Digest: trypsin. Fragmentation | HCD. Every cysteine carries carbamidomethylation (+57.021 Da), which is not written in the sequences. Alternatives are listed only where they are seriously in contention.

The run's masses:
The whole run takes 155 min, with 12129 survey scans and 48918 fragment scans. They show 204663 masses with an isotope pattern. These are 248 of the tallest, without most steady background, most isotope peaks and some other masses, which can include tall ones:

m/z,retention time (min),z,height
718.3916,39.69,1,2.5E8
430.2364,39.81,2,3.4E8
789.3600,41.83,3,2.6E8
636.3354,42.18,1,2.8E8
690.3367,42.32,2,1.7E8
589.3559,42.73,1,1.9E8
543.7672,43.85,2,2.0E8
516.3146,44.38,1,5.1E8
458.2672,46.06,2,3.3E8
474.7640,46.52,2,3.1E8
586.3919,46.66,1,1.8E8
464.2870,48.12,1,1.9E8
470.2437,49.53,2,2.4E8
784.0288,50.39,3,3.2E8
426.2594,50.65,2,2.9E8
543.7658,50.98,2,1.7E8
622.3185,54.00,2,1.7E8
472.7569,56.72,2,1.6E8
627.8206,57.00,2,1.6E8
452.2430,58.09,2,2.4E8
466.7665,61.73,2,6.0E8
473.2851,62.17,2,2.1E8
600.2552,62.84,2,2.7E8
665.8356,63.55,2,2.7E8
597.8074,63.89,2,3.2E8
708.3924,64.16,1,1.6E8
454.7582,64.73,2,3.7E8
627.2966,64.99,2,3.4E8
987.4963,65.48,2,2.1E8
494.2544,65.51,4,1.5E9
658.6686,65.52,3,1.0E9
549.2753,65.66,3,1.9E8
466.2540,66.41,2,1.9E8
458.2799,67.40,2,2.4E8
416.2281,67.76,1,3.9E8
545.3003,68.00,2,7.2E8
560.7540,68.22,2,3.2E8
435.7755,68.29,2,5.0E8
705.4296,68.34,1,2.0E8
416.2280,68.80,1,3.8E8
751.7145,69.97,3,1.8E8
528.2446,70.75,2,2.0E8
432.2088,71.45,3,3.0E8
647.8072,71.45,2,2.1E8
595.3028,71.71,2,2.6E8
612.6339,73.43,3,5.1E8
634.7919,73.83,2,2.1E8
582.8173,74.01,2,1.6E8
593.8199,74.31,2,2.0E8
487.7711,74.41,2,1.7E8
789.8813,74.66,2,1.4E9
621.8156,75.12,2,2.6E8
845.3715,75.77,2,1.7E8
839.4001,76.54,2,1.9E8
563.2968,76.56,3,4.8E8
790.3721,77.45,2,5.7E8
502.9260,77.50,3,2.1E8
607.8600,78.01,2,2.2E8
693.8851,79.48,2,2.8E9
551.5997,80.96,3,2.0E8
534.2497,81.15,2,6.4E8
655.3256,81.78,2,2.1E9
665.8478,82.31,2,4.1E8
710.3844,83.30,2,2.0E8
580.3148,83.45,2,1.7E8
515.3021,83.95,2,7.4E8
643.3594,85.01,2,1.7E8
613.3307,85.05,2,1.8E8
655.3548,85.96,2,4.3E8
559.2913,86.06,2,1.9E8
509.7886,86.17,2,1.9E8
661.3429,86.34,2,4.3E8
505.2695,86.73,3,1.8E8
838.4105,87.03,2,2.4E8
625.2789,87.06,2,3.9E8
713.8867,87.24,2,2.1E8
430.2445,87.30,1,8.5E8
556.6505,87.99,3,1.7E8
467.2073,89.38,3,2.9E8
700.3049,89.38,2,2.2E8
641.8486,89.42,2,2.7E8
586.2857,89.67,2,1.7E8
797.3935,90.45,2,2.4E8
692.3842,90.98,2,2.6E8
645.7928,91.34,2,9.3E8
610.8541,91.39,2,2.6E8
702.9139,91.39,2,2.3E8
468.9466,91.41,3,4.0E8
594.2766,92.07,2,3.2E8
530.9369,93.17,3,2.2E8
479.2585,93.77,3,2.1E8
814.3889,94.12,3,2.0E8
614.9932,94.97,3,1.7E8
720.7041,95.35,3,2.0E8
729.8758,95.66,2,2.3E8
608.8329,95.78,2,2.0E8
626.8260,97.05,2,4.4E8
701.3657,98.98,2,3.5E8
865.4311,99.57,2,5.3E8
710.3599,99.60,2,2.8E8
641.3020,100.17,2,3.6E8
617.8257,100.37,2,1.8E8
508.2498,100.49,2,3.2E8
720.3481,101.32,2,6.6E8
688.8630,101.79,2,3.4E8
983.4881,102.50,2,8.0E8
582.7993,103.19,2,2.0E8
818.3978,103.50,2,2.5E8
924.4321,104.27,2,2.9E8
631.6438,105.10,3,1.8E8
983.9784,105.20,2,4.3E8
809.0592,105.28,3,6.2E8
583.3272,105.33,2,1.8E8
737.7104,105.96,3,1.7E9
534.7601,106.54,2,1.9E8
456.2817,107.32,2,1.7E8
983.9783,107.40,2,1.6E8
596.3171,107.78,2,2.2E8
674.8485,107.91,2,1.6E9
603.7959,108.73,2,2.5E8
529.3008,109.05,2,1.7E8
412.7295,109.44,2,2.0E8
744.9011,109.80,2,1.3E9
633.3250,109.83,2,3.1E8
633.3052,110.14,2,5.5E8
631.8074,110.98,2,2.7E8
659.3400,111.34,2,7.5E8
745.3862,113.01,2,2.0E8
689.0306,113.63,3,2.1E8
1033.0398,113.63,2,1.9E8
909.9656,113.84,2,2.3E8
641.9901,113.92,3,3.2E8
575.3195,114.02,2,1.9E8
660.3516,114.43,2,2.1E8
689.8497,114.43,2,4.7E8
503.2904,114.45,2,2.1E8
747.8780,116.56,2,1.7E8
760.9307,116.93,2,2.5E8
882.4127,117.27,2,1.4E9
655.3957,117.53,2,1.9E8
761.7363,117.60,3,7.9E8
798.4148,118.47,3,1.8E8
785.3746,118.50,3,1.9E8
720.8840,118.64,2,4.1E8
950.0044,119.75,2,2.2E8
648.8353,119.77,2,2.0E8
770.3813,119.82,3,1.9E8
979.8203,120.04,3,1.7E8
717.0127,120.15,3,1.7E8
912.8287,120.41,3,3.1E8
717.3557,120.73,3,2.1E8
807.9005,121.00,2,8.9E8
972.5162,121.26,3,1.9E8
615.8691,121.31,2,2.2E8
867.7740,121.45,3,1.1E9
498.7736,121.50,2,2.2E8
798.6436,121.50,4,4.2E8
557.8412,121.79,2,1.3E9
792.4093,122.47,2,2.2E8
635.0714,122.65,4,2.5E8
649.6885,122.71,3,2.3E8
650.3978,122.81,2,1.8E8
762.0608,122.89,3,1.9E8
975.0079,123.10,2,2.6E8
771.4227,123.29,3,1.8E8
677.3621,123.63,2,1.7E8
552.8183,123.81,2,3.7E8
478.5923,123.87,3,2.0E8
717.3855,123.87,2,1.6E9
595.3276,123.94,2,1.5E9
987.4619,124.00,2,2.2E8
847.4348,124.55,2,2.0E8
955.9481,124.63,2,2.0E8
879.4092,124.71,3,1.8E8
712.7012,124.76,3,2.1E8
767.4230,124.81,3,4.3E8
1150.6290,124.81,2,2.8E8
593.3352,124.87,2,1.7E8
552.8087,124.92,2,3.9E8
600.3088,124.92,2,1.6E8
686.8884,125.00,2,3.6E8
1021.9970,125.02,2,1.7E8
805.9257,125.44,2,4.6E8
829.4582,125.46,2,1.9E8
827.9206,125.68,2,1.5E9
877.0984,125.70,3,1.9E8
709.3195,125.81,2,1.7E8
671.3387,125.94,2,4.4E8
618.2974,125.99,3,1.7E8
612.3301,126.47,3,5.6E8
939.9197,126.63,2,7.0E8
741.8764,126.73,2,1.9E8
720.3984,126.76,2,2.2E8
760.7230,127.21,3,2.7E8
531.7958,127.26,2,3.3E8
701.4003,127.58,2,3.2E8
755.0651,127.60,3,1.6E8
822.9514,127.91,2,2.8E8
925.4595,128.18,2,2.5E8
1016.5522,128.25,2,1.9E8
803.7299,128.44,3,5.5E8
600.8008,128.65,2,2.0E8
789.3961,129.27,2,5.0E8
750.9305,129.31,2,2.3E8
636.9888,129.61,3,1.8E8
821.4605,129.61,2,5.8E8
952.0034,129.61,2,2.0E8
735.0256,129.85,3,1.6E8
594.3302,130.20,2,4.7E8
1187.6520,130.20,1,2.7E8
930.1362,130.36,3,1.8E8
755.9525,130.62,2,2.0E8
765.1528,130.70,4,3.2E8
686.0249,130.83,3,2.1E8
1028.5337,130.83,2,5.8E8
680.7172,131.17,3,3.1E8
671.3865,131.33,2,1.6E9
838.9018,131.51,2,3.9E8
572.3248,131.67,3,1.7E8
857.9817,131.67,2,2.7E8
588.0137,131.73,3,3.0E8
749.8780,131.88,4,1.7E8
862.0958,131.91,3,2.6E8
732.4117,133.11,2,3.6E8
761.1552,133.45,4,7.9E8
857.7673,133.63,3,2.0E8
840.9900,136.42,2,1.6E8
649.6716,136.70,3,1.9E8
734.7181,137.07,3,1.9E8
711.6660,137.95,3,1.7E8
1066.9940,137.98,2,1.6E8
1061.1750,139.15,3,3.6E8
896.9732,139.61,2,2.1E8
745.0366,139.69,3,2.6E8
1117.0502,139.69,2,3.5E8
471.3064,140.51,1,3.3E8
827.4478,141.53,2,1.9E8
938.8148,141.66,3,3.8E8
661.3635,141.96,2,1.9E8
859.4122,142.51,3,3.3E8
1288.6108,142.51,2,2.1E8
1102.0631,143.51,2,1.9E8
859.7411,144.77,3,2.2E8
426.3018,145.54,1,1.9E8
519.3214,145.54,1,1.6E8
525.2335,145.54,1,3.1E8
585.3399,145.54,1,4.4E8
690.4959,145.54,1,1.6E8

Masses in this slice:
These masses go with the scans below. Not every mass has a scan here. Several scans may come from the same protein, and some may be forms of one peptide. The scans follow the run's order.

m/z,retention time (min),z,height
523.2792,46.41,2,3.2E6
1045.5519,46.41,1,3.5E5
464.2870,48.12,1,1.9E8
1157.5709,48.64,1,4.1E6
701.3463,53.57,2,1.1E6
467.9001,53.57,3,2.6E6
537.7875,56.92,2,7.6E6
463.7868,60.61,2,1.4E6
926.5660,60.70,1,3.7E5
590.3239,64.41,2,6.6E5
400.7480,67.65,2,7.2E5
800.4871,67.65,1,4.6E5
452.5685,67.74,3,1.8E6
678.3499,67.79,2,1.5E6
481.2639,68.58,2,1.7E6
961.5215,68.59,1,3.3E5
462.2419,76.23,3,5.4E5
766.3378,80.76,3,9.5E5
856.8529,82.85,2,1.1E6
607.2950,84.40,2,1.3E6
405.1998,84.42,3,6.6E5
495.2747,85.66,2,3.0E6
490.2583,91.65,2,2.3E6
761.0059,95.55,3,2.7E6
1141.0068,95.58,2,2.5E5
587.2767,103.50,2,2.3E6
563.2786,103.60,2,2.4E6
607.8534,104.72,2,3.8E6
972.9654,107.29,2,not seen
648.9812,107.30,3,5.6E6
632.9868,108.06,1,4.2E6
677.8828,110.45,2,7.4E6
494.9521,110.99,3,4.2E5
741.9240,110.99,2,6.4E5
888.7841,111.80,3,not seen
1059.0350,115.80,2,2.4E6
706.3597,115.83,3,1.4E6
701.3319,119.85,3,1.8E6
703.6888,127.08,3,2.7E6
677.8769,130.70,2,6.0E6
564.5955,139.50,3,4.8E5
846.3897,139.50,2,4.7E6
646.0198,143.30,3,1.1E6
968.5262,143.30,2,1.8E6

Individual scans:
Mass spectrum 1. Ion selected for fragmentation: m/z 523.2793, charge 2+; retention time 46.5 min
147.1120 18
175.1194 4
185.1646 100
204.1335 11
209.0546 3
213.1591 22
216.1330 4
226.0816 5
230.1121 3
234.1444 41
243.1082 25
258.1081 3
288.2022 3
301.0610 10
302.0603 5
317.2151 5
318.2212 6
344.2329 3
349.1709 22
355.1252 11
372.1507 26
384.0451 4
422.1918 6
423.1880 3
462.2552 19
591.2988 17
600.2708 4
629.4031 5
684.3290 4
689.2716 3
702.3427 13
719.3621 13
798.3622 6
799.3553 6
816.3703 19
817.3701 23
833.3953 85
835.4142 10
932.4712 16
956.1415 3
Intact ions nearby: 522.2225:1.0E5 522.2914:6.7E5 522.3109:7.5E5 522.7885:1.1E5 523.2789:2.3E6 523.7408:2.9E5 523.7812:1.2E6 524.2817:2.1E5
Labelled peaks: {"147.1120": "y1", "234.1444": "y2", "349.1709": "y3", "462.2552": "y4", "591.2988": "y5", "719.3621": "y6", "833.3953": "y7", "932.4712": "y8", "213.1591": "b2", "216.1330": "y2-H2O", "816.3703": "y7-NH3", "185.1646": "a2", "230.1121": "int. QE-CO", "243.1082": "int. NQ", "258.1081": "int. QE", "372.1507": "int. NQE"}
Interpretation: LVNQEIDSK 0.99

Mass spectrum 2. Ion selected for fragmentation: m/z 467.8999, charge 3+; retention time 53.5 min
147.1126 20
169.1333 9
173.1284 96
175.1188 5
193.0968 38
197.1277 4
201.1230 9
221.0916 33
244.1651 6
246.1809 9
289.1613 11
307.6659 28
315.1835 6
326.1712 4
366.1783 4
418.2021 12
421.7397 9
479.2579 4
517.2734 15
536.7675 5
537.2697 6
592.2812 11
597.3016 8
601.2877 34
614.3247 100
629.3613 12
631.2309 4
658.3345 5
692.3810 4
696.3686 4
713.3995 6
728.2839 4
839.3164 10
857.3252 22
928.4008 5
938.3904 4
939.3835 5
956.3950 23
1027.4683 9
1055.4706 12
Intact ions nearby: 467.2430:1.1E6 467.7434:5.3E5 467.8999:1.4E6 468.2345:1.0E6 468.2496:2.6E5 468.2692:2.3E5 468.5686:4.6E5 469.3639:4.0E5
Labelled peaks: {"147.1126": "y1", "246.1809": "y2", "173.1284": "y3^2", "421.7397": "y7^2", "479.2579": "y8^2", "536.7675": "y9^2", "601.2877": "y10^2", "201.1230": "b2", "928.4008": "b8", "592.2812": "y10-H2O^2", "326.1712": "int. PEV", "537.2697": "y9^2 13C"}
Interpretation: SIEDDDRPEVVK 0.99

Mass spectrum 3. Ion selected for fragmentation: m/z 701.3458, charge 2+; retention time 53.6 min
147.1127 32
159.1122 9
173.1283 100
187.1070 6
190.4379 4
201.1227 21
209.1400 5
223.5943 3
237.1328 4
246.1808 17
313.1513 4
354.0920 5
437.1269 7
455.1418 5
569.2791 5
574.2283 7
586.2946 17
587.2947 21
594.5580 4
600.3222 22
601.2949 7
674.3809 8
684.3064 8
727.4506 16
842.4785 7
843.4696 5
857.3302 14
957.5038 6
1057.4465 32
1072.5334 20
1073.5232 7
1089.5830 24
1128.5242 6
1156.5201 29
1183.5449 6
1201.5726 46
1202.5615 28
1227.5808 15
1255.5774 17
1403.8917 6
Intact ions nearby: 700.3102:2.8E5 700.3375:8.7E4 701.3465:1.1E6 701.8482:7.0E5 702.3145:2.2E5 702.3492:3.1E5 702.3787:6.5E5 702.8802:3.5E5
The same neutral mass as scan 2, at another charge and at about the same time. The peaks in common include that scan's b2, y1, y2 and y10^2.
Labelled peaks: {"147.1127": "y1", "246.1808": "y2", "727.4506": "y6", "842.4785": "y7", "957.5038": "y8", "1072.5334": "y9", "1201.5726": "y10", "601.2949": "y10^2", "201.1227": "b2", "1057.4465": "b9", "1156.5201": "b10", "1255.5774": "b11", "1183.5449": "y10-H2O", "173.1283": "a2", "1128.5242": "a10"}
Interpretation: SIEDDDRPEVVK 0.99

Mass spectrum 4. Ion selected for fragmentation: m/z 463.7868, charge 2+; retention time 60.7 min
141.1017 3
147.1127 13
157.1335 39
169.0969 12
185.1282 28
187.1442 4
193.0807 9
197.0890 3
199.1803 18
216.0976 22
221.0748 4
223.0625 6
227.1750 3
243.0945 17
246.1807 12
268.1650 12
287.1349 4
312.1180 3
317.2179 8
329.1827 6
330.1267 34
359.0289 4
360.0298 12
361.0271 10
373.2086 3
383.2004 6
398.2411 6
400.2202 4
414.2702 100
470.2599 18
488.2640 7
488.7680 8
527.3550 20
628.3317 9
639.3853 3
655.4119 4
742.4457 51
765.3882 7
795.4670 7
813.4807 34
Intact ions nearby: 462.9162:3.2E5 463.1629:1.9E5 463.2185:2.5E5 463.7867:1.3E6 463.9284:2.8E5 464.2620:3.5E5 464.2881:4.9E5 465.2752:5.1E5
Labelled peaks: {"147.1127": "y1", "246.1807": "y2", "317.2179": "y3", "414.2702": "y4", "527.3550": "y5", "655.4119": "y6", "742.4457": "y7", "813.4807": "y8", "185.1282": "b2", "400.2202": "b4", "795.4670": "y8-H2O", "398.2411": "y8-H2O^2", "157.1335": "a2", "141.1017": "int. PA-CO", "169.0969": "int. PA", "216.0976": "int. SQ", "268.1650": "int. PAV", "287.1349": "int. ASQ", "329.1827": "int. SQI"}
Interpretation: IASQIPAVK 0.99
Likely interfering peptide: LLTSPLHSAPPEK (3+, m/z 463.93): b2 227.1750, y3 373.2086, y4 470.2599, y6 628.3317, y7 765.3882

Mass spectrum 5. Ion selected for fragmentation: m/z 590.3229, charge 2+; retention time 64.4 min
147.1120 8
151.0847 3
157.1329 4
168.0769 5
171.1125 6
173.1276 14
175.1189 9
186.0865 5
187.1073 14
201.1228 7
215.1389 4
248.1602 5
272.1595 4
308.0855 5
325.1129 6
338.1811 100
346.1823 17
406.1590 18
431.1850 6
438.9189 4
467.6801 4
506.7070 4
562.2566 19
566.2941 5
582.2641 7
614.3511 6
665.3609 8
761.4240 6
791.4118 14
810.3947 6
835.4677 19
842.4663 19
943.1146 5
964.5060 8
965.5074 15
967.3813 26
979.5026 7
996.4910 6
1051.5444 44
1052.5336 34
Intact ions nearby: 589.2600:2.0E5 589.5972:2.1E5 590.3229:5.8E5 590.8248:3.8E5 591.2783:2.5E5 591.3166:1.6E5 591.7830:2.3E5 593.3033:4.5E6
Labelled peaks: {"175.1189": "y1", "338.1811": "y2", "566.2941": "y4", "665.3609": "y5", "835.4677": "y7", "964.5060": "y8", "1051.5444": "y9", "614.3511": "b6", "842.4663": "b8", "761.4240": "y6-NH3", "171.1125": "int. GL"}
Interpretation: KSEGLVIDYR 0.99

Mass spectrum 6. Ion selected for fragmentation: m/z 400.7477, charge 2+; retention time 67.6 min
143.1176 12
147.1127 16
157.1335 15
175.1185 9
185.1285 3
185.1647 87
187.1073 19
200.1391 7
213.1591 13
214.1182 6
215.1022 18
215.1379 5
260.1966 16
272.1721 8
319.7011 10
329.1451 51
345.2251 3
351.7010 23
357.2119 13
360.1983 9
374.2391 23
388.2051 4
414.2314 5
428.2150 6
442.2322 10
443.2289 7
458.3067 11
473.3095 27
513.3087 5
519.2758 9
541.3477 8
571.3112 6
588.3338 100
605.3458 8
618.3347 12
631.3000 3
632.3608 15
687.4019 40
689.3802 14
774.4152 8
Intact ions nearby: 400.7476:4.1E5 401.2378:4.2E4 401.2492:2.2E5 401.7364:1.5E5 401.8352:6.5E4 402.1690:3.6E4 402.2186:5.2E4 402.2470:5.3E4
Labelled peaks: {"147.1127": "y1", "260.1966": "y2", "374.2391": "y3", "473.3095": "y4", "588.3338": "y5", "687.4019": "y6", "213.1591": "b2", "357.2119": "y3-NH3", "571.3112": "y5-NH3", "185.1647": "a2", "187.1073": "int. VD-CO", "214.1182": "int. VN", "215.1022": "int. VD", "329.1451": "int. DVN", "428.2150": "int. VDVN", "442.2322": "int. DVNL"}
Interpretation: LVDVNLK 0.99

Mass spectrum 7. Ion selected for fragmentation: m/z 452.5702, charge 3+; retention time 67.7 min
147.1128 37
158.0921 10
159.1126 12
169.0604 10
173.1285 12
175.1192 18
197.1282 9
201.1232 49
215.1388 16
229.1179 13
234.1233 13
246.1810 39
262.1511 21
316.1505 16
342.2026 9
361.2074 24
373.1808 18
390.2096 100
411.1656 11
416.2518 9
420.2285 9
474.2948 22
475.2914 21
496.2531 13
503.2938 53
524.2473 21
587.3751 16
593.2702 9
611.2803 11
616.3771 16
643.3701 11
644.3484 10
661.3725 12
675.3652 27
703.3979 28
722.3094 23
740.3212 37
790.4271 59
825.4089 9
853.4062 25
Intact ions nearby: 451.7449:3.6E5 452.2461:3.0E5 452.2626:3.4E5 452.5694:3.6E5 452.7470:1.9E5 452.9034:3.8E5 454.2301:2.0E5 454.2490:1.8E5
Labelled peaks: {"175.1192": "y1", "262.1511": "y2", "390.2096": "y3", "503.2938": "y4", "616.3771": "y5", "411.1656": "b4", "524.2473": "b5", "611.2803": "b6", "740.3212": "b7", "853.4062": "b8", "158.0921": "y1-NH3", "373.1808": "y3-NH3", "593.2702": "b6-H2O", "722.3094": "b7-H2O", "496.2531": "a5", "825.4089": "a8", "173.1285": "int. LS-CO", "201.1232": "int. LS"}
Interpretation: SGEHLSELIQSR 0.99

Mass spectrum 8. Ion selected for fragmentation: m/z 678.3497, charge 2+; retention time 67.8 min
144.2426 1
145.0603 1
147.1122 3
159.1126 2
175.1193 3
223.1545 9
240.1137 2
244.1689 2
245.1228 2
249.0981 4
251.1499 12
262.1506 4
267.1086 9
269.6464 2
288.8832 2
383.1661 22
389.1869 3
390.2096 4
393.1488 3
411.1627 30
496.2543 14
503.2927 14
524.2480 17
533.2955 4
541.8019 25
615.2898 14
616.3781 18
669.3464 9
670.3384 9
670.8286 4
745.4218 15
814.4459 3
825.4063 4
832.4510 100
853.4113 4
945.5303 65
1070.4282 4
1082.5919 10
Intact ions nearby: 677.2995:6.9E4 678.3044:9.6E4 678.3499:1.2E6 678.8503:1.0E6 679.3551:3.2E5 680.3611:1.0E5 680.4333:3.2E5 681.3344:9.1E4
Same neutral mass as scan 7, at another charge and at about the same time. Recurring here: scan 7's b4, b5, b8, y1, y2, y3, y4 and y5.
Labelled peaks: {"175.1193": "y1", "262.1506": "y2", "390.2096": "y3", "503.2927": "y4", "616.3781": "y5", "745.4218": "y6", "832.4510": "y7", "945.5303": "y8", "1082.5919": "y9", "541.8019": "y9^2", "145.0603": "b2", "411.1627": "b4", "524.2480": "b5", "853.4113": "b8", "245.1228": "y2-NH3", "814.4459": "y7-H2O", "533.2955": "y9-NH3^2", "393.1488": "b4-H2O", "383.1661": "a4", "496.2543": "a5", "825.4063": "a8", "669.3464": "precursor-H2O^2", "223.1545": "int. HL-CO", "249.0981": "int. EH-H2O", "251.1499": "int. HL", "267.1086": "int. EH"}
Interpretation: SGEHLSELIQSR 0.99

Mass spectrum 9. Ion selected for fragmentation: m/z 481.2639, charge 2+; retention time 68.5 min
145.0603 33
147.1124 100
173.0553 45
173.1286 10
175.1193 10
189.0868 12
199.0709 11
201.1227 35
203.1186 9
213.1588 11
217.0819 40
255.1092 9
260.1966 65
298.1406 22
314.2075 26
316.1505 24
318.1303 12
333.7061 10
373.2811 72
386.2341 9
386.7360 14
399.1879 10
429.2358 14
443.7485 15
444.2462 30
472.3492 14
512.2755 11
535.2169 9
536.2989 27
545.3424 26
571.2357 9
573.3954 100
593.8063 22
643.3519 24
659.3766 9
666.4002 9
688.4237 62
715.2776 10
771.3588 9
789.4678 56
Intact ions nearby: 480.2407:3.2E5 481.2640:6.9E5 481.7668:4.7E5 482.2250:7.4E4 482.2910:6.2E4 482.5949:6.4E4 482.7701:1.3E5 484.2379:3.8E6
Labelled peaks: {"147.1124": "y1", "260.1966": "y2", "373.2811": "y3", "472.3492": "y4", "573.3954": "y5", "688.4237": "y6", "789.4678": "y7", "173.0553": "b2", "386.2341": "y7-H2O^2", "443.7485": "y8-H2O^2", "571.2357": "b6-H2O", "145.0603": "a2", "173.1286": "int. TV-CO", "189.0868": "int. DT-CO", "199.0709": "int. DT-H2O", "201.1227": "int. TV", "213.1588": "int. VL", "217.0819": "int. DT", "298.1406": "int. DTV-H2O", "314.2075": "int. TVL", "316.1505": "int. DTV", "318.1303": "int. TDT", "429.2358": "int. DTVL"}
Interpretation: GDTDTVLLK 0.99

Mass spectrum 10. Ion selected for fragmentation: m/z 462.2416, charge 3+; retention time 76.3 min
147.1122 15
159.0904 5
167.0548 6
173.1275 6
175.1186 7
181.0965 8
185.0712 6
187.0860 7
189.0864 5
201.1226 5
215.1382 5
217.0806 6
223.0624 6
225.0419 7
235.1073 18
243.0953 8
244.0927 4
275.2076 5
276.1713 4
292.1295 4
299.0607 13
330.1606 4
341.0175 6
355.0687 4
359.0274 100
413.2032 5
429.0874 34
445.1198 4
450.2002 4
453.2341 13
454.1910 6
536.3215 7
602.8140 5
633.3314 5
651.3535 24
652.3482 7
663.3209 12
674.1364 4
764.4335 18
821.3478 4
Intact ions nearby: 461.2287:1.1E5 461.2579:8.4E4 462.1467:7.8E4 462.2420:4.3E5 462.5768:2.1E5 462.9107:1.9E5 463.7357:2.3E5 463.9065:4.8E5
Labelled peaks: {"147.1122": "y1", "275.2076": "y2", "536.3215": "y4", "651.3535": "y5", "764.4335": "y6", "292.1295": "b2", "633.3314": "y5-H2O", "602.8140": "y10-NH3^2"}
Interpretation: YQDTIIDNFKK 0.95

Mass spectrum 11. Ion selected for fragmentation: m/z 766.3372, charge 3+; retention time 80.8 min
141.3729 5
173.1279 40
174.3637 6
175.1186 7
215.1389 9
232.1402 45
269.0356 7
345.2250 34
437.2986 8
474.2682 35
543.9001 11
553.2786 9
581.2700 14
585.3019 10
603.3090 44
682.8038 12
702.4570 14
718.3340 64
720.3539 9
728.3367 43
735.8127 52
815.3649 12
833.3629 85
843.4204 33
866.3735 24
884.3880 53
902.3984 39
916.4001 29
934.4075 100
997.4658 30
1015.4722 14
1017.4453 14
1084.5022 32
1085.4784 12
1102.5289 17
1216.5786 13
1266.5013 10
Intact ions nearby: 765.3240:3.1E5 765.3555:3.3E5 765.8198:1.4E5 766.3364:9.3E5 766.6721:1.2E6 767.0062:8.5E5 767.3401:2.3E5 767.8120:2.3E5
Labelled peaks: {"175.1186": "y1", "232.1402": "y2", "345.2250": "y3", "474.2682": "y4", "603.3090": "y5", "718.3340": "y6", "833.3629": "y7", "934.4075": "y8", "581.2700": "b5", "728.3367": "b6", "815.3649": "b7", "902.3984": "b8", "1015.4722": "b9", "1102.5289": "b10", "1216.5786": "b11", "585.3019": "y5-H2O", "916.4001": "y8-H2O", "1017.4453": "y9-CH4SO", "884.3880": "b8-H2O", "997.4658": "b9-H2O", "1084.5022": "b10-H2O", "1085.4784": "b10-NH3", "173.1279": "a2"}
Interpretation: SLNEHFSSISNM(ox)TDDEEIGR 0.99

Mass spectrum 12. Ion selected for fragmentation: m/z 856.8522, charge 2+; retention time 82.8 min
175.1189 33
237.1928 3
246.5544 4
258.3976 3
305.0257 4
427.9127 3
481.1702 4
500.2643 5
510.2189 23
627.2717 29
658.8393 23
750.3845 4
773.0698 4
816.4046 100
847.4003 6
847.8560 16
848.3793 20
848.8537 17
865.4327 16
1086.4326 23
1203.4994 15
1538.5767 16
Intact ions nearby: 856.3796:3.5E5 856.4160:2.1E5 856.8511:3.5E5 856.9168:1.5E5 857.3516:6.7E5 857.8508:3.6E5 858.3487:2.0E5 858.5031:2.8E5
Labelled peaks: none
Interpretation: unknown

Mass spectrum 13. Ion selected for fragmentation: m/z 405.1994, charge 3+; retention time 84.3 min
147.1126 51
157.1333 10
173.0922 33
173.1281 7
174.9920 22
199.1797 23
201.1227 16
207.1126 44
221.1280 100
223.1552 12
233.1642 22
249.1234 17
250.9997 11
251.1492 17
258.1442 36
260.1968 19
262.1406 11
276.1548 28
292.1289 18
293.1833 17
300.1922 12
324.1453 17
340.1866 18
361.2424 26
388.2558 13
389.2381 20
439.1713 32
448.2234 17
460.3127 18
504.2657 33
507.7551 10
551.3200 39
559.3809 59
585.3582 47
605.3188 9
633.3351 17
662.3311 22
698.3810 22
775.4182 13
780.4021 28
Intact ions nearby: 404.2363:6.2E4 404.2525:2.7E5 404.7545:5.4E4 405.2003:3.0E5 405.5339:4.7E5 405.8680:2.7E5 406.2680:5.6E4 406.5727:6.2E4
Labelled peaks: {"147.1126": "y1", "276.1548": "y2", "389.2381": "y3", "504.2657": "y4", "605.3188": "y5", "662.3311": "y6", "775.4182": "y7", "439.1713": "b3", "258.1442": "y2-H2O"}
Interpretation: DWHLGTDIEK 0.99

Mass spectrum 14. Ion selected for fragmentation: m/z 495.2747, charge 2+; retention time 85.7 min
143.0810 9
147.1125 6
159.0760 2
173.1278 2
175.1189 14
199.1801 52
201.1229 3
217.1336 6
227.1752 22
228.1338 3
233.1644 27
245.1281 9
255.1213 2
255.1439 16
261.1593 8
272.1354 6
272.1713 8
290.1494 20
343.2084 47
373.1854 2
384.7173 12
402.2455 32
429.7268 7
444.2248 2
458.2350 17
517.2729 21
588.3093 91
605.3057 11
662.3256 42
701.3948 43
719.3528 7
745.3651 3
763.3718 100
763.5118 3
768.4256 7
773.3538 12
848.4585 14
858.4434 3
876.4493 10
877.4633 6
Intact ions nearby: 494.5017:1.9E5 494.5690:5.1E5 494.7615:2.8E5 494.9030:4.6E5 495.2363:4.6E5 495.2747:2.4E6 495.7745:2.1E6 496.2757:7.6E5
Labelled peaks: {"175.1189": "y1", "272.1713": "y2", "343.2084": "y3", "458.2350": "y4", "605.3057": "y5", "662.3256": "y6", "763.3718": "y7", "876.4493": "y8", "227.1752": "b2", "255.1439": "y2-NH3", "745.3651": "y7-H2O", "373.1854": "y7-H2O^2", "858.4434": "y8-H2O", "429.7268": "y8-H2O^2", "199.1801": "a2", "159.0760": "int. TG"}
Interpretation: LLTGFDAPR 0.99

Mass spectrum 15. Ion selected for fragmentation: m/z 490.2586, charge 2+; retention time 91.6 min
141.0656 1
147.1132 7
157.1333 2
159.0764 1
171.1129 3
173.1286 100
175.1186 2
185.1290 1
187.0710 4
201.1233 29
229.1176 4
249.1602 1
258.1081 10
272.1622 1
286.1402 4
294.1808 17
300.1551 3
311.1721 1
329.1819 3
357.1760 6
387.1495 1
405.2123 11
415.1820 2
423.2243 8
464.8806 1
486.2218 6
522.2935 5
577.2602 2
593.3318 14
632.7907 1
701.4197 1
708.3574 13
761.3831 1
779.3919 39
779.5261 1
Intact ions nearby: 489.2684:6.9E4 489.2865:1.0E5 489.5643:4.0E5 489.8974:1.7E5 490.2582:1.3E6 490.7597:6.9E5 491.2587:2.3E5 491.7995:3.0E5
Labelled peaks: {"147.1132": "y1", "294.1808": "y2", "423.2243": "y3", "522.2935": "y4", "593.3318": "y5", "708.3574": "y6", "779.3919": "y7", "201.1233": "b2", "272.1622": "b3", "405.2123": "y3-H2O", "761.3831": "y7-H2O", "173.1286": "a2", "157.1333": "int. LA-CO", "159.0764": "int. AD-CO", "171.1129": "int. AV", "185.1290": "int. LA", "187.0710": "int. AD", "229.1176": "int. VE", "258.1081": "int. ADA", "286.1402": "int. DAV", "300.1551": "int. LAD", "357.1760": "int. ADAV", "415.1820": "int. DAVE"}
Interpretation: SLADAVEFK 0.99

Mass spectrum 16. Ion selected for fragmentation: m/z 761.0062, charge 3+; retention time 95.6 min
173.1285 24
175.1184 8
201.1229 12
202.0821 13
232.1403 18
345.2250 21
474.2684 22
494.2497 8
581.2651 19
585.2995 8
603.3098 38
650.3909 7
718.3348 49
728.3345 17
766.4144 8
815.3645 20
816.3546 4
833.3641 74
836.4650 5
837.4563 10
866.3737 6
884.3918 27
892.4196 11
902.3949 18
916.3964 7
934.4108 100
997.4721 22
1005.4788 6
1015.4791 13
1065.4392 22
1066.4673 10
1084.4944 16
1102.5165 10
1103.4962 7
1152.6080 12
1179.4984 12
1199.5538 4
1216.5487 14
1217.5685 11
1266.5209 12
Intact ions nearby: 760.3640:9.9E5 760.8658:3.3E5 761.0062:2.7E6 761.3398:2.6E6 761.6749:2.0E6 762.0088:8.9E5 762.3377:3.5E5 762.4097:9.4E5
Against scan 11, this peptide measures about 15.99 Da lighter. Shared peaks include that scan's y1, y2, y3, y4, y5, y6, y7 and y8.
Labelled peaks: {"175.1184": "y1", "232.1403": "y2", "345.2250": "y3", "474.2684": "y4", "603.3098": "y5", "718.3348": "y6", "833.3641": "y7", "934.4108": "y8", "1065.4392": "y9", "1179.4984": "y10", "1266.5209": "y11", "201.1229": "b2", "581.2651": "b5", "728.3345": "b6", "815.3645": "b7", "902.3949": "b8", "1015.4791": "b9", "1102.5165": "b10", "1216.5487": "b11", "585.2995": "y5-H2O", "916.3964": "y8-H2O", "884.3918": "b8-H2O", "997.4721": "b9-H2O", "1084.4944": "b10-H2O", "173.1285": "a2", "202.0821": "int. SN"}
Interpretation: SLNEHFSSISNMTDDEEIGR 0.99

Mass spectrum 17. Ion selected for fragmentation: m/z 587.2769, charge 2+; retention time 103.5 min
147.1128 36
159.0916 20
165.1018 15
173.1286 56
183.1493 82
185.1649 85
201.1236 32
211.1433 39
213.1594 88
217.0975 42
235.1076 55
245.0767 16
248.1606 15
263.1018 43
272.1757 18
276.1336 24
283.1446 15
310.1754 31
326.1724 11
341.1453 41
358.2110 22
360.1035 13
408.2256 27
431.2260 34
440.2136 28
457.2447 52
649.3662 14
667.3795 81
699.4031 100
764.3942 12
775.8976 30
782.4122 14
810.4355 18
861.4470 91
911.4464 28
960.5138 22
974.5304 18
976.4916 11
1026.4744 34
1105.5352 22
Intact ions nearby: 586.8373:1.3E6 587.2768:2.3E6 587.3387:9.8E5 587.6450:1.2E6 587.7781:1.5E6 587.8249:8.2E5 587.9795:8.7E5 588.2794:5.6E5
Labelled peaks: {"147.1128": "y1", "310.1754": "y2", "457.2447": "y3", "667.3795": "y5", "782.4122": "y6", "911.4464": "y7", "1026.4744": "y8", "263.1018": "b2", "440.2136": "y3-NH3", "764.3942": "y6-H2O", "235.1076": "a2", "326.1724": "int. DPI", "358.2110": "int. PIF", "360.1035": "int. DED"}
Interpretation: FDEDPIFYK 0.99

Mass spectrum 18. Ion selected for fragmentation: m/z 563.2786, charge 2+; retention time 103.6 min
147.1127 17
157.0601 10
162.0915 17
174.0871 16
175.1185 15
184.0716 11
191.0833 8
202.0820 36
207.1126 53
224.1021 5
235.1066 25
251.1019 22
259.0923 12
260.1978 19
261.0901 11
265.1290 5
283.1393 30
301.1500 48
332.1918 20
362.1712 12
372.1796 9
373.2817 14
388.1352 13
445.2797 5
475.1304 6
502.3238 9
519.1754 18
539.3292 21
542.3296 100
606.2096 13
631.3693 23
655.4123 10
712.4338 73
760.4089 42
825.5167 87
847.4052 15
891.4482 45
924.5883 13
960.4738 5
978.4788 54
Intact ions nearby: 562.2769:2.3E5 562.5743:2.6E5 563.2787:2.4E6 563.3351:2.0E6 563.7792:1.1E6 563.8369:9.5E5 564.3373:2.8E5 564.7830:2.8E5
Labelled peaks: {"147.1127": "y1", "260.1978": "y2", "373.2817": "y3", "502.3238": "y4", "631.3693": "y5", "760.4089": "y6", "891.4482": "y7", "978.4788": "y8", "235.1066": "b2", "960.4738": "y8-H2O", "207.1126": "a2", "372.1796": "int. EEI", "388.1352": "int. EEE", "519.1754": "int. MEEE"}
Interpretation: FSMEEEILK 0.99
Likely interfering peptide: NSVLGLPLGGAK (2+, m/z 563.33): b2 202.0820, b3 301.1500, y4 332.1918, y5 445.2797, y6 542.3296, y7 655.4123, y8 712.4338, y9 825.5167, y10 924.5883

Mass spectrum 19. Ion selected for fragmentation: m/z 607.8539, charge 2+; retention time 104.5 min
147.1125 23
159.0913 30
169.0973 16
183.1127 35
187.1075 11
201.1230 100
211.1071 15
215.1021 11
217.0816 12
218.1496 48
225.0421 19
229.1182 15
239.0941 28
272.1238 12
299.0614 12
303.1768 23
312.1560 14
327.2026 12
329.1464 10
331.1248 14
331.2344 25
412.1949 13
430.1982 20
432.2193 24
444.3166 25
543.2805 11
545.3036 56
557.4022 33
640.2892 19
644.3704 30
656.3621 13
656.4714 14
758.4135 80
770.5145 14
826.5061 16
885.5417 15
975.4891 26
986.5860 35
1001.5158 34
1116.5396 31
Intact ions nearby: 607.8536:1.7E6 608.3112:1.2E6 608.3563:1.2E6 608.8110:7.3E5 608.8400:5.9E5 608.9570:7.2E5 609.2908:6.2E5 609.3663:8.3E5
Labelled peaks: {"147.1125": "y1", "218.1496": "y2", "331.2344": "y3", "444.3166": "y4", "557.4022": "y5", "656.4714": "y6", "770.5145": "y7", "885.5417": "y8", "986.5860": "y9", "229.1182": "b2", "211.1071": "b2-H2O", "312.1560": "b3-H2O", "640.2892": "b6-H2O", "201.1230": "a2", "327.2026": "int. NVL", "329.1464": "int. DNV", "331.1248": "int. TDN"}
Interpretation: EVTDNVLLIAK 0.99
Likely interfering peptide: VDGWNVLEQR (2+, m/z 608.31): b2 215.1021, b3 272.1238, y2 303.1768, y3 432.2193, y4 545.3036, y5 644.3704, y6 758.4135, y8 1001.5158, y9 1116.5396

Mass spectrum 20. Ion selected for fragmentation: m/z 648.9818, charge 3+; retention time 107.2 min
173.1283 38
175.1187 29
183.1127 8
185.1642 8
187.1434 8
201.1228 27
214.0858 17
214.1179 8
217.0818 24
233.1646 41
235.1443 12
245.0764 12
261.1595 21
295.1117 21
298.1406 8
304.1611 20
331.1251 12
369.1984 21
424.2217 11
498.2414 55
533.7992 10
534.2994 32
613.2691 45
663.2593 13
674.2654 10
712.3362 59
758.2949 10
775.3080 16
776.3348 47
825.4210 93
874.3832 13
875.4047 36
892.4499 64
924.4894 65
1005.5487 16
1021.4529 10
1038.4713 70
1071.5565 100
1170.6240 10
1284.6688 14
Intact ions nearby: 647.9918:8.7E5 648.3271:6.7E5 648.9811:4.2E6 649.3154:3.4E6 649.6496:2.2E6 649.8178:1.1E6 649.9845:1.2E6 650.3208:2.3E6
Labelled peaks: {"175.1187": "y1", "369.1984": "y3", "498.2414": "y4", "613.2691": "y5", "712.3362": "y6", "825.4210": "y7", "924.4894": "y8", "1071.5565": "y9", "1170.6240": "y10", "1284.6688": "y11", "201.1228": "b2", "775.3080": "b7", "874.3832": "b8", "1021.4529": "b9", "183.1127": "b2-H2O", "298.1406": "b3-H2O", "173.1283": "a2", "214.1179": "int. NV", "217.0818": "int. TD", "245.0764": "int. DE", "331.1251": "int. SEN"}
Interpretation: VTDESENVFVLVDEGHR 0.99
Likely interfering peptide: FIYVLEDDER (2+, m/z 649.82): b2 261.1595, y2 304.1611, b3 424.2217, y5 663.2593, y7 875.4047, y8 1038.4713

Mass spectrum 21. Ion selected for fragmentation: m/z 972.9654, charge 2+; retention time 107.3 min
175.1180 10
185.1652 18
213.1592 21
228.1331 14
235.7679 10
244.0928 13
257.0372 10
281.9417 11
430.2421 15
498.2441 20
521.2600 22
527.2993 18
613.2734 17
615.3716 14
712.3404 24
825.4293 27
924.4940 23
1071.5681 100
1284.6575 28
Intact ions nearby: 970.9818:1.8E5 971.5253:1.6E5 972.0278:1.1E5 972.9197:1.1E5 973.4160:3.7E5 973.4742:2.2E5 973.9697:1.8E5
The same neutral mass as scan 20, in a different charge state and at about the same time. Shared peaks include scan 20's y1, y4, y5, y6, y7, y8, y9 and y11.
Labelled peaks: {"175.1180": "y1", "498.2441": "y4", "613.2734": "y5", "712.3404": "y6", "825.4293": "y7", "924.4940": "y8", "1071.5681": "y9", "1284.6575": "y11", "185.1652": "int. VL-CO", "213.1592": "int. VL", "244.0928": "int. EN"}
Interpretation: VTDESENVFVLVDEGHR 0.99

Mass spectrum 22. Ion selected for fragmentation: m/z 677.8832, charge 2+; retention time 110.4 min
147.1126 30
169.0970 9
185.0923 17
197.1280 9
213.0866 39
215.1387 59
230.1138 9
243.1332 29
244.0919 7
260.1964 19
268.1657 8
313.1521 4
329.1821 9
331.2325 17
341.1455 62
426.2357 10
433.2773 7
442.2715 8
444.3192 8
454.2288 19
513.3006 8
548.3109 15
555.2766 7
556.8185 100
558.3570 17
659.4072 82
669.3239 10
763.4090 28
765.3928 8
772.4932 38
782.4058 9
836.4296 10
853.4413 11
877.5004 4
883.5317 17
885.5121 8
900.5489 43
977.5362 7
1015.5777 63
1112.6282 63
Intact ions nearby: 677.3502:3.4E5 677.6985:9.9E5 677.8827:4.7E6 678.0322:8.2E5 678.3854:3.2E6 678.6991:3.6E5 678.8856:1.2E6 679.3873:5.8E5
Labelled peaks: {"147.1126": "y1", "260.1964": "y2", "331.2325": "y3", "444.3192": "y4", "558.3570": "y5", "659.4072": "y6", "772.4932": "y7", "900.5489": "y8", "1015.5777": "y9", "1112.6282": "y10", "556.8185": "y10^2", "243.1332": "b2", "215.1387": "a2", "185.0923": "int. PD-CO", "213.0866": "int. PD", "244.0919": "int. DQ", "329.1821": "int. ITN", "341.1455": "int. PDQ", "454.2288": "int. PDQI", "555.2766": "int. PDQIT", "669.3239": "int. PDQITN"}
Interpretation: LEPDQITNLALK 0.99

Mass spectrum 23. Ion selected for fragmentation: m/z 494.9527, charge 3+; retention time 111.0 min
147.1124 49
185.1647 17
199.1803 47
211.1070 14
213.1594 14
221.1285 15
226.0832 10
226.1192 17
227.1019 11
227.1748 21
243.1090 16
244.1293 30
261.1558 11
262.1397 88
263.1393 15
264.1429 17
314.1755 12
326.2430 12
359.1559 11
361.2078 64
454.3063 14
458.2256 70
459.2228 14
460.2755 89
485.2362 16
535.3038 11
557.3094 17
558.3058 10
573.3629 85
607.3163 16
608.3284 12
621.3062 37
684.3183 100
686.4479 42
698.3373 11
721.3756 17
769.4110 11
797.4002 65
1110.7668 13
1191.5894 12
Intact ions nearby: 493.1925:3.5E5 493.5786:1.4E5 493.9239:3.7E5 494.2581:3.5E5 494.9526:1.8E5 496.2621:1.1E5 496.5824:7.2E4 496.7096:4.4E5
Labelled peaks: {"147.1124": "y1", "262.1397": "y2", "361.2078": "y3", "460.2755": "y4", "573.3629": "y5", "686.4479": "y6", "244.1293": "b2", "359.1559": "b3", "458.2256": "b4", "684.3183": "b6", "797.4002": "b7", "226.1192": "b2-H2O", "227.1019": "b2-NH3", "769.4110": "a7", "185.1647": "int. IV-CO", "199.1803": "int. IL-CO", "213.1594": "int. IV", "227.1748": "int. IL", "326.2430": "int. LIV"}
Interpretation: KDDVPEILIVVDK 0.99

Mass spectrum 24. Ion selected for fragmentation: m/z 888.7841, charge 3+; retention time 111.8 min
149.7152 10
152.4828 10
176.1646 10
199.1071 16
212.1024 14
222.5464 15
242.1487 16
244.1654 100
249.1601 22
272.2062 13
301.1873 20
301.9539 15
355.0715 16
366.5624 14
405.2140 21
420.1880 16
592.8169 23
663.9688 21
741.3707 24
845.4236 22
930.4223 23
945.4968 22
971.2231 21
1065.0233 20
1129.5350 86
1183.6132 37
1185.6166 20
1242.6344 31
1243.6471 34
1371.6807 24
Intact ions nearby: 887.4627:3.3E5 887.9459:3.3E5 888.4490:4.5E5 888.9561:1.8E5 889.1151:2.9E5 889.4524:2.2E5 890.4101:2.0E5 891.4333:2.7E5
Labelled peaks: none
Interpretation: unidentified

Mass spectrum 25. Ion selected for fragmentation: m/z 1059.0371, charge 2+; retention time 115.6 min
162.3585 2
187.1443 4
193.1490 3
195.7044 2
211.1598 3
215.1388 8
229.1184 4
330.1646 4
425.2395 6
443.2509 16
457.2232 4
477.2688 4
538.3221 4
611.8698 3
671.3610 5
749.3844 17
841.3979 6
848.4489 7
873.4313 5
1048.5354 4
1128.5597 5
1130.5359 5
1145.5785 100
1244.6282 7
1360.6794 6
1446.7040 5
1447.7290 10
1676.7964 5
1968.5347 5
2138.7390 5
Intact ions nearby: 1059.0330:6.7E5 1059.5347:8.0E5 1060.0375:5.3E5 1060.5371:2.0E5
Labelled peaks: {"477.2688": "y4", "749.3844": "y7", "848.4489": "y8", "1048.5354": "y10", "1145.5785": "y11", "1244.6282": "y12", "1446.7040": "y14", "215.1388": "b2", "443.2509": "b4", "671.3610": "b6", "873.4313": "b8", "1128.5597": "y11-NH3", "425.2395": "b4-H2O", "538.3221": "b5-H2O", "187.1443": "a2", "229.1184": "int. ID", "330.1646": "int. TID"}
Interpretation: LTIDLDSDVPAEVSGQQTTK 0.90

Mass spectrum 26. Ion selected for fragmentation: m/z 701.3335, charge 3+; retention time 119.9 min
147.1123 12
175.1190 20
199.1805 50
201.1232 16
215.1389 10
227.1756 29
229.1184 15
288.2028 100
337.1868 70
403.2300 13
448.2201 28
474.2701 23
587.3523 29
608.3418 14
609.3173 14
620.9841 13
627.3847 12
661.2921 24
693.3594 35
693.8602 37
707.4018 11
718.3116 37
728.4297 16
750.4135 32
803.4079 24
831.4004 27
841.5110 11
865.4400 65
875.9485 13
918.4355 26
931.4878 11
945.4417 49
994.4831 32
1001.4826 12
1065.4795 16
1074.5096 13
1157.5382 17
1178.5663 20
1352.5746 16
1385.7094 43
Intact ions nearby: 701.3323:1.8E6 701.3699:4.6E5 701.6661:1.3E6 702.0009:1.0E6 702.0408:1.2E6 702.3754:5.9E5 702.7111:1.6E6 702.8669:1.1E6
Labelled peaks: {"175.1190": "y1", "288.2028": "y2", "403.2300": "y3", "474.2701": "y4", "587.3523": "y5", "750.4135": "y6", "865.4400": "y7", "994.4831": "y8", "1157.5382": "y9", "661.2921": "b5", "718.3116": "b6", "831.4004": "b7", "945.4417": "b8", "1352.5746": "b11", "803.4079": "a7", "201.1232": "int. DI-CO", "229.1184": "int. DI", "448.2201": "int. GINY"}
Interpretation: ERYPDGINYEDYIADIR 0.99

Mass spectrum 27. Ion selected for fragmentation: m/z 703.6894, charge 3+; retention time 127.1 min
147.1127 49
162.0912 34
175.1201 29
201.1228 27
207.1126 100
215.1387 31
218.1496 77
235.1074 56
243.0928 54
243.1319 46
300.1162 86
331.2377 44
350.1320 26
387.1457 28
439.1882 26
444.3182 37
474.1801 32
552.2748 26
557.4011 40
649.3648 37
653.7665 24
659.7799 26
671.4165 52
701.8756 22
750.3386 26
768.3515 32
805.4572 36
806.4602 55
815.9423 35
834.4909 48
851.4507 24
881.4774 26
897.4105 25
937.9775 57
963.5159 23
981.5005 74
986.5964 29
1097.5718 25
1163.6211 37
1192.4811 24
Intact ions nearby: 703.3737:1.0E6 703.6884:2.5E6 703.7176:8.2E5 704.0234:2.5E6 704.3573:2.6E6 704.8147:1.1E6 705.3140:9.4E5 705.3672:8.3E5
Relative to scan 19, the neutral mass is about 894.35 Da heavier. Shared peaks include scan 19's y1, y2, y3, y4, y5 and y9.
Labelled peaks: {"147.1127": "y1", "218.1496": "y2", "331.2377": "y3", "444.3182": "y4", "557.4011": "y5", "986.5964": "y9", "815.9423": "y14^2", "937.9775": "y16^2", "981.5005": "y17^2", "235.1074": "b2", "350.1320": "b3", "201.1228": "y2-NH3", "207.1126": "a2"}
Interpretation: FSDEEMREVTDNVLLIAK 0.99

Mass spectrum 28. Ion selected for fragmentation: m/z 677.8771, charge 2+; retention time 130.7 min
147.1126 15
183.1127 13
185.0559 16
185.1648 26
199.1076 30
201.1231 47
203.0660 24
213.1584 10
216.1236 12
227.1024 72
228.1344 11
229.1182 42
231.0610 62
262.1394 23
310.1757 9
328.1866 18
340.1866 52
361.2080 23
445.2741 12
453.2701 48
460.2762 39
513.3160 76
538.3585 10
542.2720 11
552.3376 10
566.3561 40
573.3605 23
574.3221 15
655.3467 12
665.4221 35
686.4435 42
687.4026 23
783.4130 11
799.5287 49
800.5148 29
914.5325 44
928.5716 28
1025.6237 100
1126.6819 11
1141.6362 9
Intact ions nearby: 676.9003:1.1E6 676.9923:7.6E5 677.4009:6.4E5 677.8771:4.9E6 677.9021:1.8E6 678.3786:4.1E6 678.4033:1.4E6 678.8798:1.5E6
Against scan 23, this peptide measures about 128.10 Da lighter. Shared peaks include that scan's y1, y2, y3, y4, y5 and y6. Moved by the same mass: that scan's b3 to 231.0610 (b2 here).
Labelled peaks: {"147.1126": "y1", "262.1394": "y2", "361.2080": "y3", "460.2762": "y4", "573.3605": "y5", "686.4435": "y6", "799.5287": "y7", "928.5716": "y8", "1025.6237": "y9", "513.3160": "y9^2", "231.0610": "b2", "203.0660": "a2", "185.1648": "int. IV-CO", "199.1076": "int. PE-CO", "213.1584": "int. IV", "227.1024": "int. PE", "340.1866": "int. PEI", "453.2701": "int. PEIL", "566.3561": "int. PEILI", "665.4221": "int. PEILIV"}
Interpretation: DDVPEILIVVDK 0.99

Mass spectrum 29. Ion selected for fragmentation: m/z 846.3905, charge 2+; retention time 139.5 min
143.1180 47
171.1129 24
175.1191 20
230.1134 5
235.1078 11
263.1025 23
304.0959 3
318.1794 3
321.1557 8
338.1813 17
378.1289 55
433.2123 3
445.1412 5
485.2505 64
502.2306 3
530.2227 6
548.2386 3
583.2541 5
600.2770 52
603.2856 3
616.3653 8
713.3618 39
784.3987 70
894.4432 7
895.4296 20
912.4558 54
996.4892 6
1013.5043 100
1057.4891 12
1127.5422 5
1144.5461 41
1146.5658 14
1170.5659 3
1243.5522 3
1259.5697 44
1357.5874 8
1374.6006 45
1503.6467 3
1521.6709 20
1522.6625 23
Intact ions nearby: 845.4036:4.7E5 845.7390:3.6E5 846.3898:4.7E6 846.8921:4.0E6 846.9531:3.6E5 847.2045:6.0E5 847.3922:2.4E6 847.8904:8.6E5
Labelled peaks: {"175.1191": "y1", "338.1813": "y2", "485.2505": "y3", "600.2770": "y4", "713.3618": "y5", "784.3987": "y6", "912.4558": "y7", "1013.5043": "y8", "1144.5461": "y9", "1259.5697": "y10", "1374.6006": "y11", "1521.6709": "y12", "171.1129": "b2", "318.1794": "b3", "433.2123": "b4", "548.2386": "b5", "321.1557": "y2-NH3", "583.2541": "y4-NH3", "894.4432": "y7-H2O", "895.4296": "y7-NH3", "1503.6467": "y12-H2O", "530.2227": "b5-H2O", "143.1180": "a2", "230.1134": "int. TQ", "235.1078": "int. FD-CO", "263.1025": "int. FD", "378.1289": "int. FDD", "1522.6625": "y12 13C"}
Interpretation: GIFDDMTQAIDFYR 0.99

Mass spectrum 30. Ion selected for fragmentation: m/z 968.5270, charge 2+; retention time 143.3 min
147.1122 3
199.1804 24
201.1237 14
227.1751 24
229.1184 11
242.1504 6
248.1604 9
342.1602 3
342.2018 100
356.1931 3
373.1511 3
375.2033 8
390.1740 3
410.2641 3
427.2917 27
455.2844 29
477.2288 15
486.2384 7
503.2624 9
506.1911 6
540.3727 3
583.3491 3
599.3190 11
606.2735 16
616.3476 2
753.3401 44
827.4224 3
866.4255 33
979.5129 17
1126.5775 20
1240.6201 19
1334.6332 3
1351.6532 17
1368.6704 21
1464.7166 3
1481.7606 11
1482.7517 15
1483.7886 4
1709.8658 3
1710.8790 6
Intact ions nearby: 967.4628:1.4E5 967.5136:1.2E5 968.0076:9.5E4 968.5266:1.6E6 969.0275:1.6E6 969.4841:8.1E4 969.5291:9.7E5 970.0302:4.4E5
Labelled peaks: {"147.1122": "y1", "248.1604": "y2", "477.2288": "y4", "606.2735": "y5", "753.3401": "y6", "866.4255": "y7", "979.5129": "y8", "1126.5775": "y9", "1240.6201": "y10", "1368.6704": "y11", "1481.7606": "y12", "1709.8658": "y14", "227.1751": "b2", "342.2018": "b3", "455.2844": "b4", "1351.6532": "y11-NH3", "199.1804": "a2", "427.2917": "a4", "201.1237": "int. LD-CO", "229.1184": "int. LD", "242.1504": "int. IQ", "356.1931": "int. IQN", "375.2033": "int. NFI", "390.1740": "int. QNF", "503.2624": "int. IQNF", "506.1911": "int. FEND", "1482.7517": "y12 13C", "1710.8790": "y14 13C"}
Interpretation: LLDIIQNFIIFENDTK 0.99

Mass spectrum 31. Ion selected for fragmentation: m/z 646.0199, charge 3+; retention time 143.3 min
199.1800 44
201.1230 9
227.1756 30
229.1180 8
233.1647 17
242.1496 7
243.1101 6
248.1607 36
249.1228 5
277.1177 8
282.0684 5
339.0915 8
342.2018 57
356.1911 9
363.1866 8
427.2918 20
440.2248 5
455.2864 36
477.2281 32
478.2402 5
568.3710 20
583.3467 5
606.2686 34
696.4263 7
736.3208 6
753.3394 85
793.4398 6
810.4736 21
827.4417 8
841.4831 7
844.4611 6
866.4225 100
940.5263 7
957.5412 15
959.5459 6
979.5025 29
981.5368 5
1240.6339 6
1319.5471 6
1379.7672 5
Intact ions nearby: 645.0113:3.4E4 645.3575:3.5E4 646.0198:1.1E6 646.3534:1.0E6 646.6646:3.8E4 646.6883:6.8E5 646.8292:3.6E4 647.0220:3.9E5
Same neutral mass as scan 30, at another charge and at about the same time. Recurring here: scan 30's b4, y2, y4, y5, y6, y7, y8 and y10.
Labelled peaks: {"248.1607": "y2", "363.1866": "y3", "477.2281": "y4", "606.2686": "y5", "753.3394": "y6", "866.4225": "y7", "979.5025": "y8", "1240.6339": "y10", "227.1756": "b2", "342.2018": "b3", "455.2864": "b4", "568.3710": "b5", "696.4263": "b6", "810.4736": "b7", "957.5412": "b8", "736.3208": "y6-NH3", "793.4398": "b7-NH3", "940.5263": "b8-NH3", "199.1800": "a2", "427.2918": "a4", "201.1230": "int. LD-CO", "229.1180": "int. LD", "242.1496": "int. IQ", "243.1101": "int. QN", "249.1228": "int. FE-CO", "277.1177": "int. FE", "356.1911": "int. IQN"}
Interpretation: LLDIIQNFIIFENDTK 0.99

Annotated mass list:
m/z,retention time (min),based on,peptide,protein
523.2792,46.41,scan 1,LVNQEIDSK,hsdR
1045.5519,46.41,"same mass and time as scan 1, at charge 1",LVNQEIDSK,hsdR
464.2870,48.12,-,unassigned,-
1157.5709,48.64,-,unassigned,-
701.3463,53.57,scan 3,SIEDDDRPEVVK,hsdR
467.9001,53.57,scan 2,SIEDDDRPEVVK,hsdR
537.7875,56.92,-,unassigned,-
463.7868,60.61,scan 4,IASQIPAVK,hsdR
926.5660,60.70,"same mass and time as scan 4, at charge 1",IASQIPAVK,hsdR
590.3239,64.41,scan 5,KSEGLVIDYR,hsdR
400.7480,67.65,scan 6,LVDVNLK,hsdR
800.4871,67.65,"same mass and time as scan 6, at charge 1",LVDVNLK,hsdR
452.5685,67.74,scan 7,SGEHLSELIQSR,hsdR
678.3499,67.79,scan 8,SGEHLSELIQSR,hsdR
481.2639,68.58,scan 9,GDTDTVLLK,hsdR
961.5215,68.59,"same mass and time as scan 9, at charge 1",GDTDTVLLK,hsdR
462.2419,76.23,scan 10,YQDTIIDNFKK,hsdR
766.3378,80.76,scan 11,SLNEHFSSISNM(ox)TDDEEIGR,hsdR
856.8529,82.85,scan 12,unassigned,-
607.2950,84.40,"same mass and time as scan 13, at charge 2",DWHLGTDIEK,hsdR
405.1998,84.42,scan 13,DWHLGTDIEK,hsdR
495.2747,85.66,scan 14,LLTGFDAPR,hsdR
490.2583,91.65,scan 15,SLADAVEFK,hsdR
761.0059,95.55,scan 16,SLNEHFSSISNMTDDEEIGR,hsdR
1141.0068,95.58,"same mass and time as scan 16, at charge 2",SLNEHFSSISNMTDDEEIGR,hsdR
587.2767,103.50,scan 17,FDEDPIFYK,hsdR
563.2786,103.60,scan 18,FSMEEEILK,hsdR
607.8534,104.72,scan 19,EVTDNVLLIAK,hsdR
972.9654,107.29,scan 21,VTDESENVFVLVDEGHR,hsdR
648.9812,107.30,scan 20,VTDESENVFVLVDEGHR,hsdR
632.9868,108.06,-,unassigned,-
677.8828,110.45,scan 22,LEPDQITNLALK,hsdR
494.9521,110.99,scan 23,KDDVPEILIVVDK,hsdR
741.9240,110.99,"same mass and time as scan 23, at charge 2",KDDVPEILIVVDK,hsdR
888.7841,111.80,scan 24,unassigned,-
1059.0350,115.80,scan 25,LTIDLDSDVPAEVSGQQTTK,hsdR
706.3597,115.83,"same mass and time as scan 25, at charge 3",LTIDLDSDVPAEVSGQQTTK,hsdR
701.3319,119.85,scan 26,ERYPDGINYEDYIADIR,hsdR
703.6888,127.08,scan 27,FSDEEMREVTDNVLLIAK,hsdR
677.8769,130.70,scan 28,DDVPEILIVVDK,hsdR
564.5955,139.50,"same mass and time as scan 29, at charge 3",GIFDDMTQAIDFYR,hsdR
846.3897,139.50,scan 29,GIFDDMTQAIDFYR,hsdR
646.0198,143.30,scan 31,LLDIIQNFIIFENDTK,hsdR
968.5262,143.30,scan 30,LLDIIQNFIIFENDTK,hsdR

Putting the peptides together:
- Scans 1, 2, 3, 4, 5, 6, 7, 8, 9, 10, 11, 13, 14, 15, 16, 17, 18, 19, 20, 21, 22, 23, 25, 26, 27, 28, 29, 30 and 31: 24 peptides of Type I restriction enzyme endonuclease subunit (hsdR, Q6MH63). These scans cover residues 10-18, 38-46, 240-248, 292-307, 357-365, 400-411, 432-448, 552-560, 632-643, 658-689, 718-741, 773-792, 851-867, 869-875, 922-930, 964-983, 999-1010, 1022-1031 and 1053-1070 of its 1075 residues.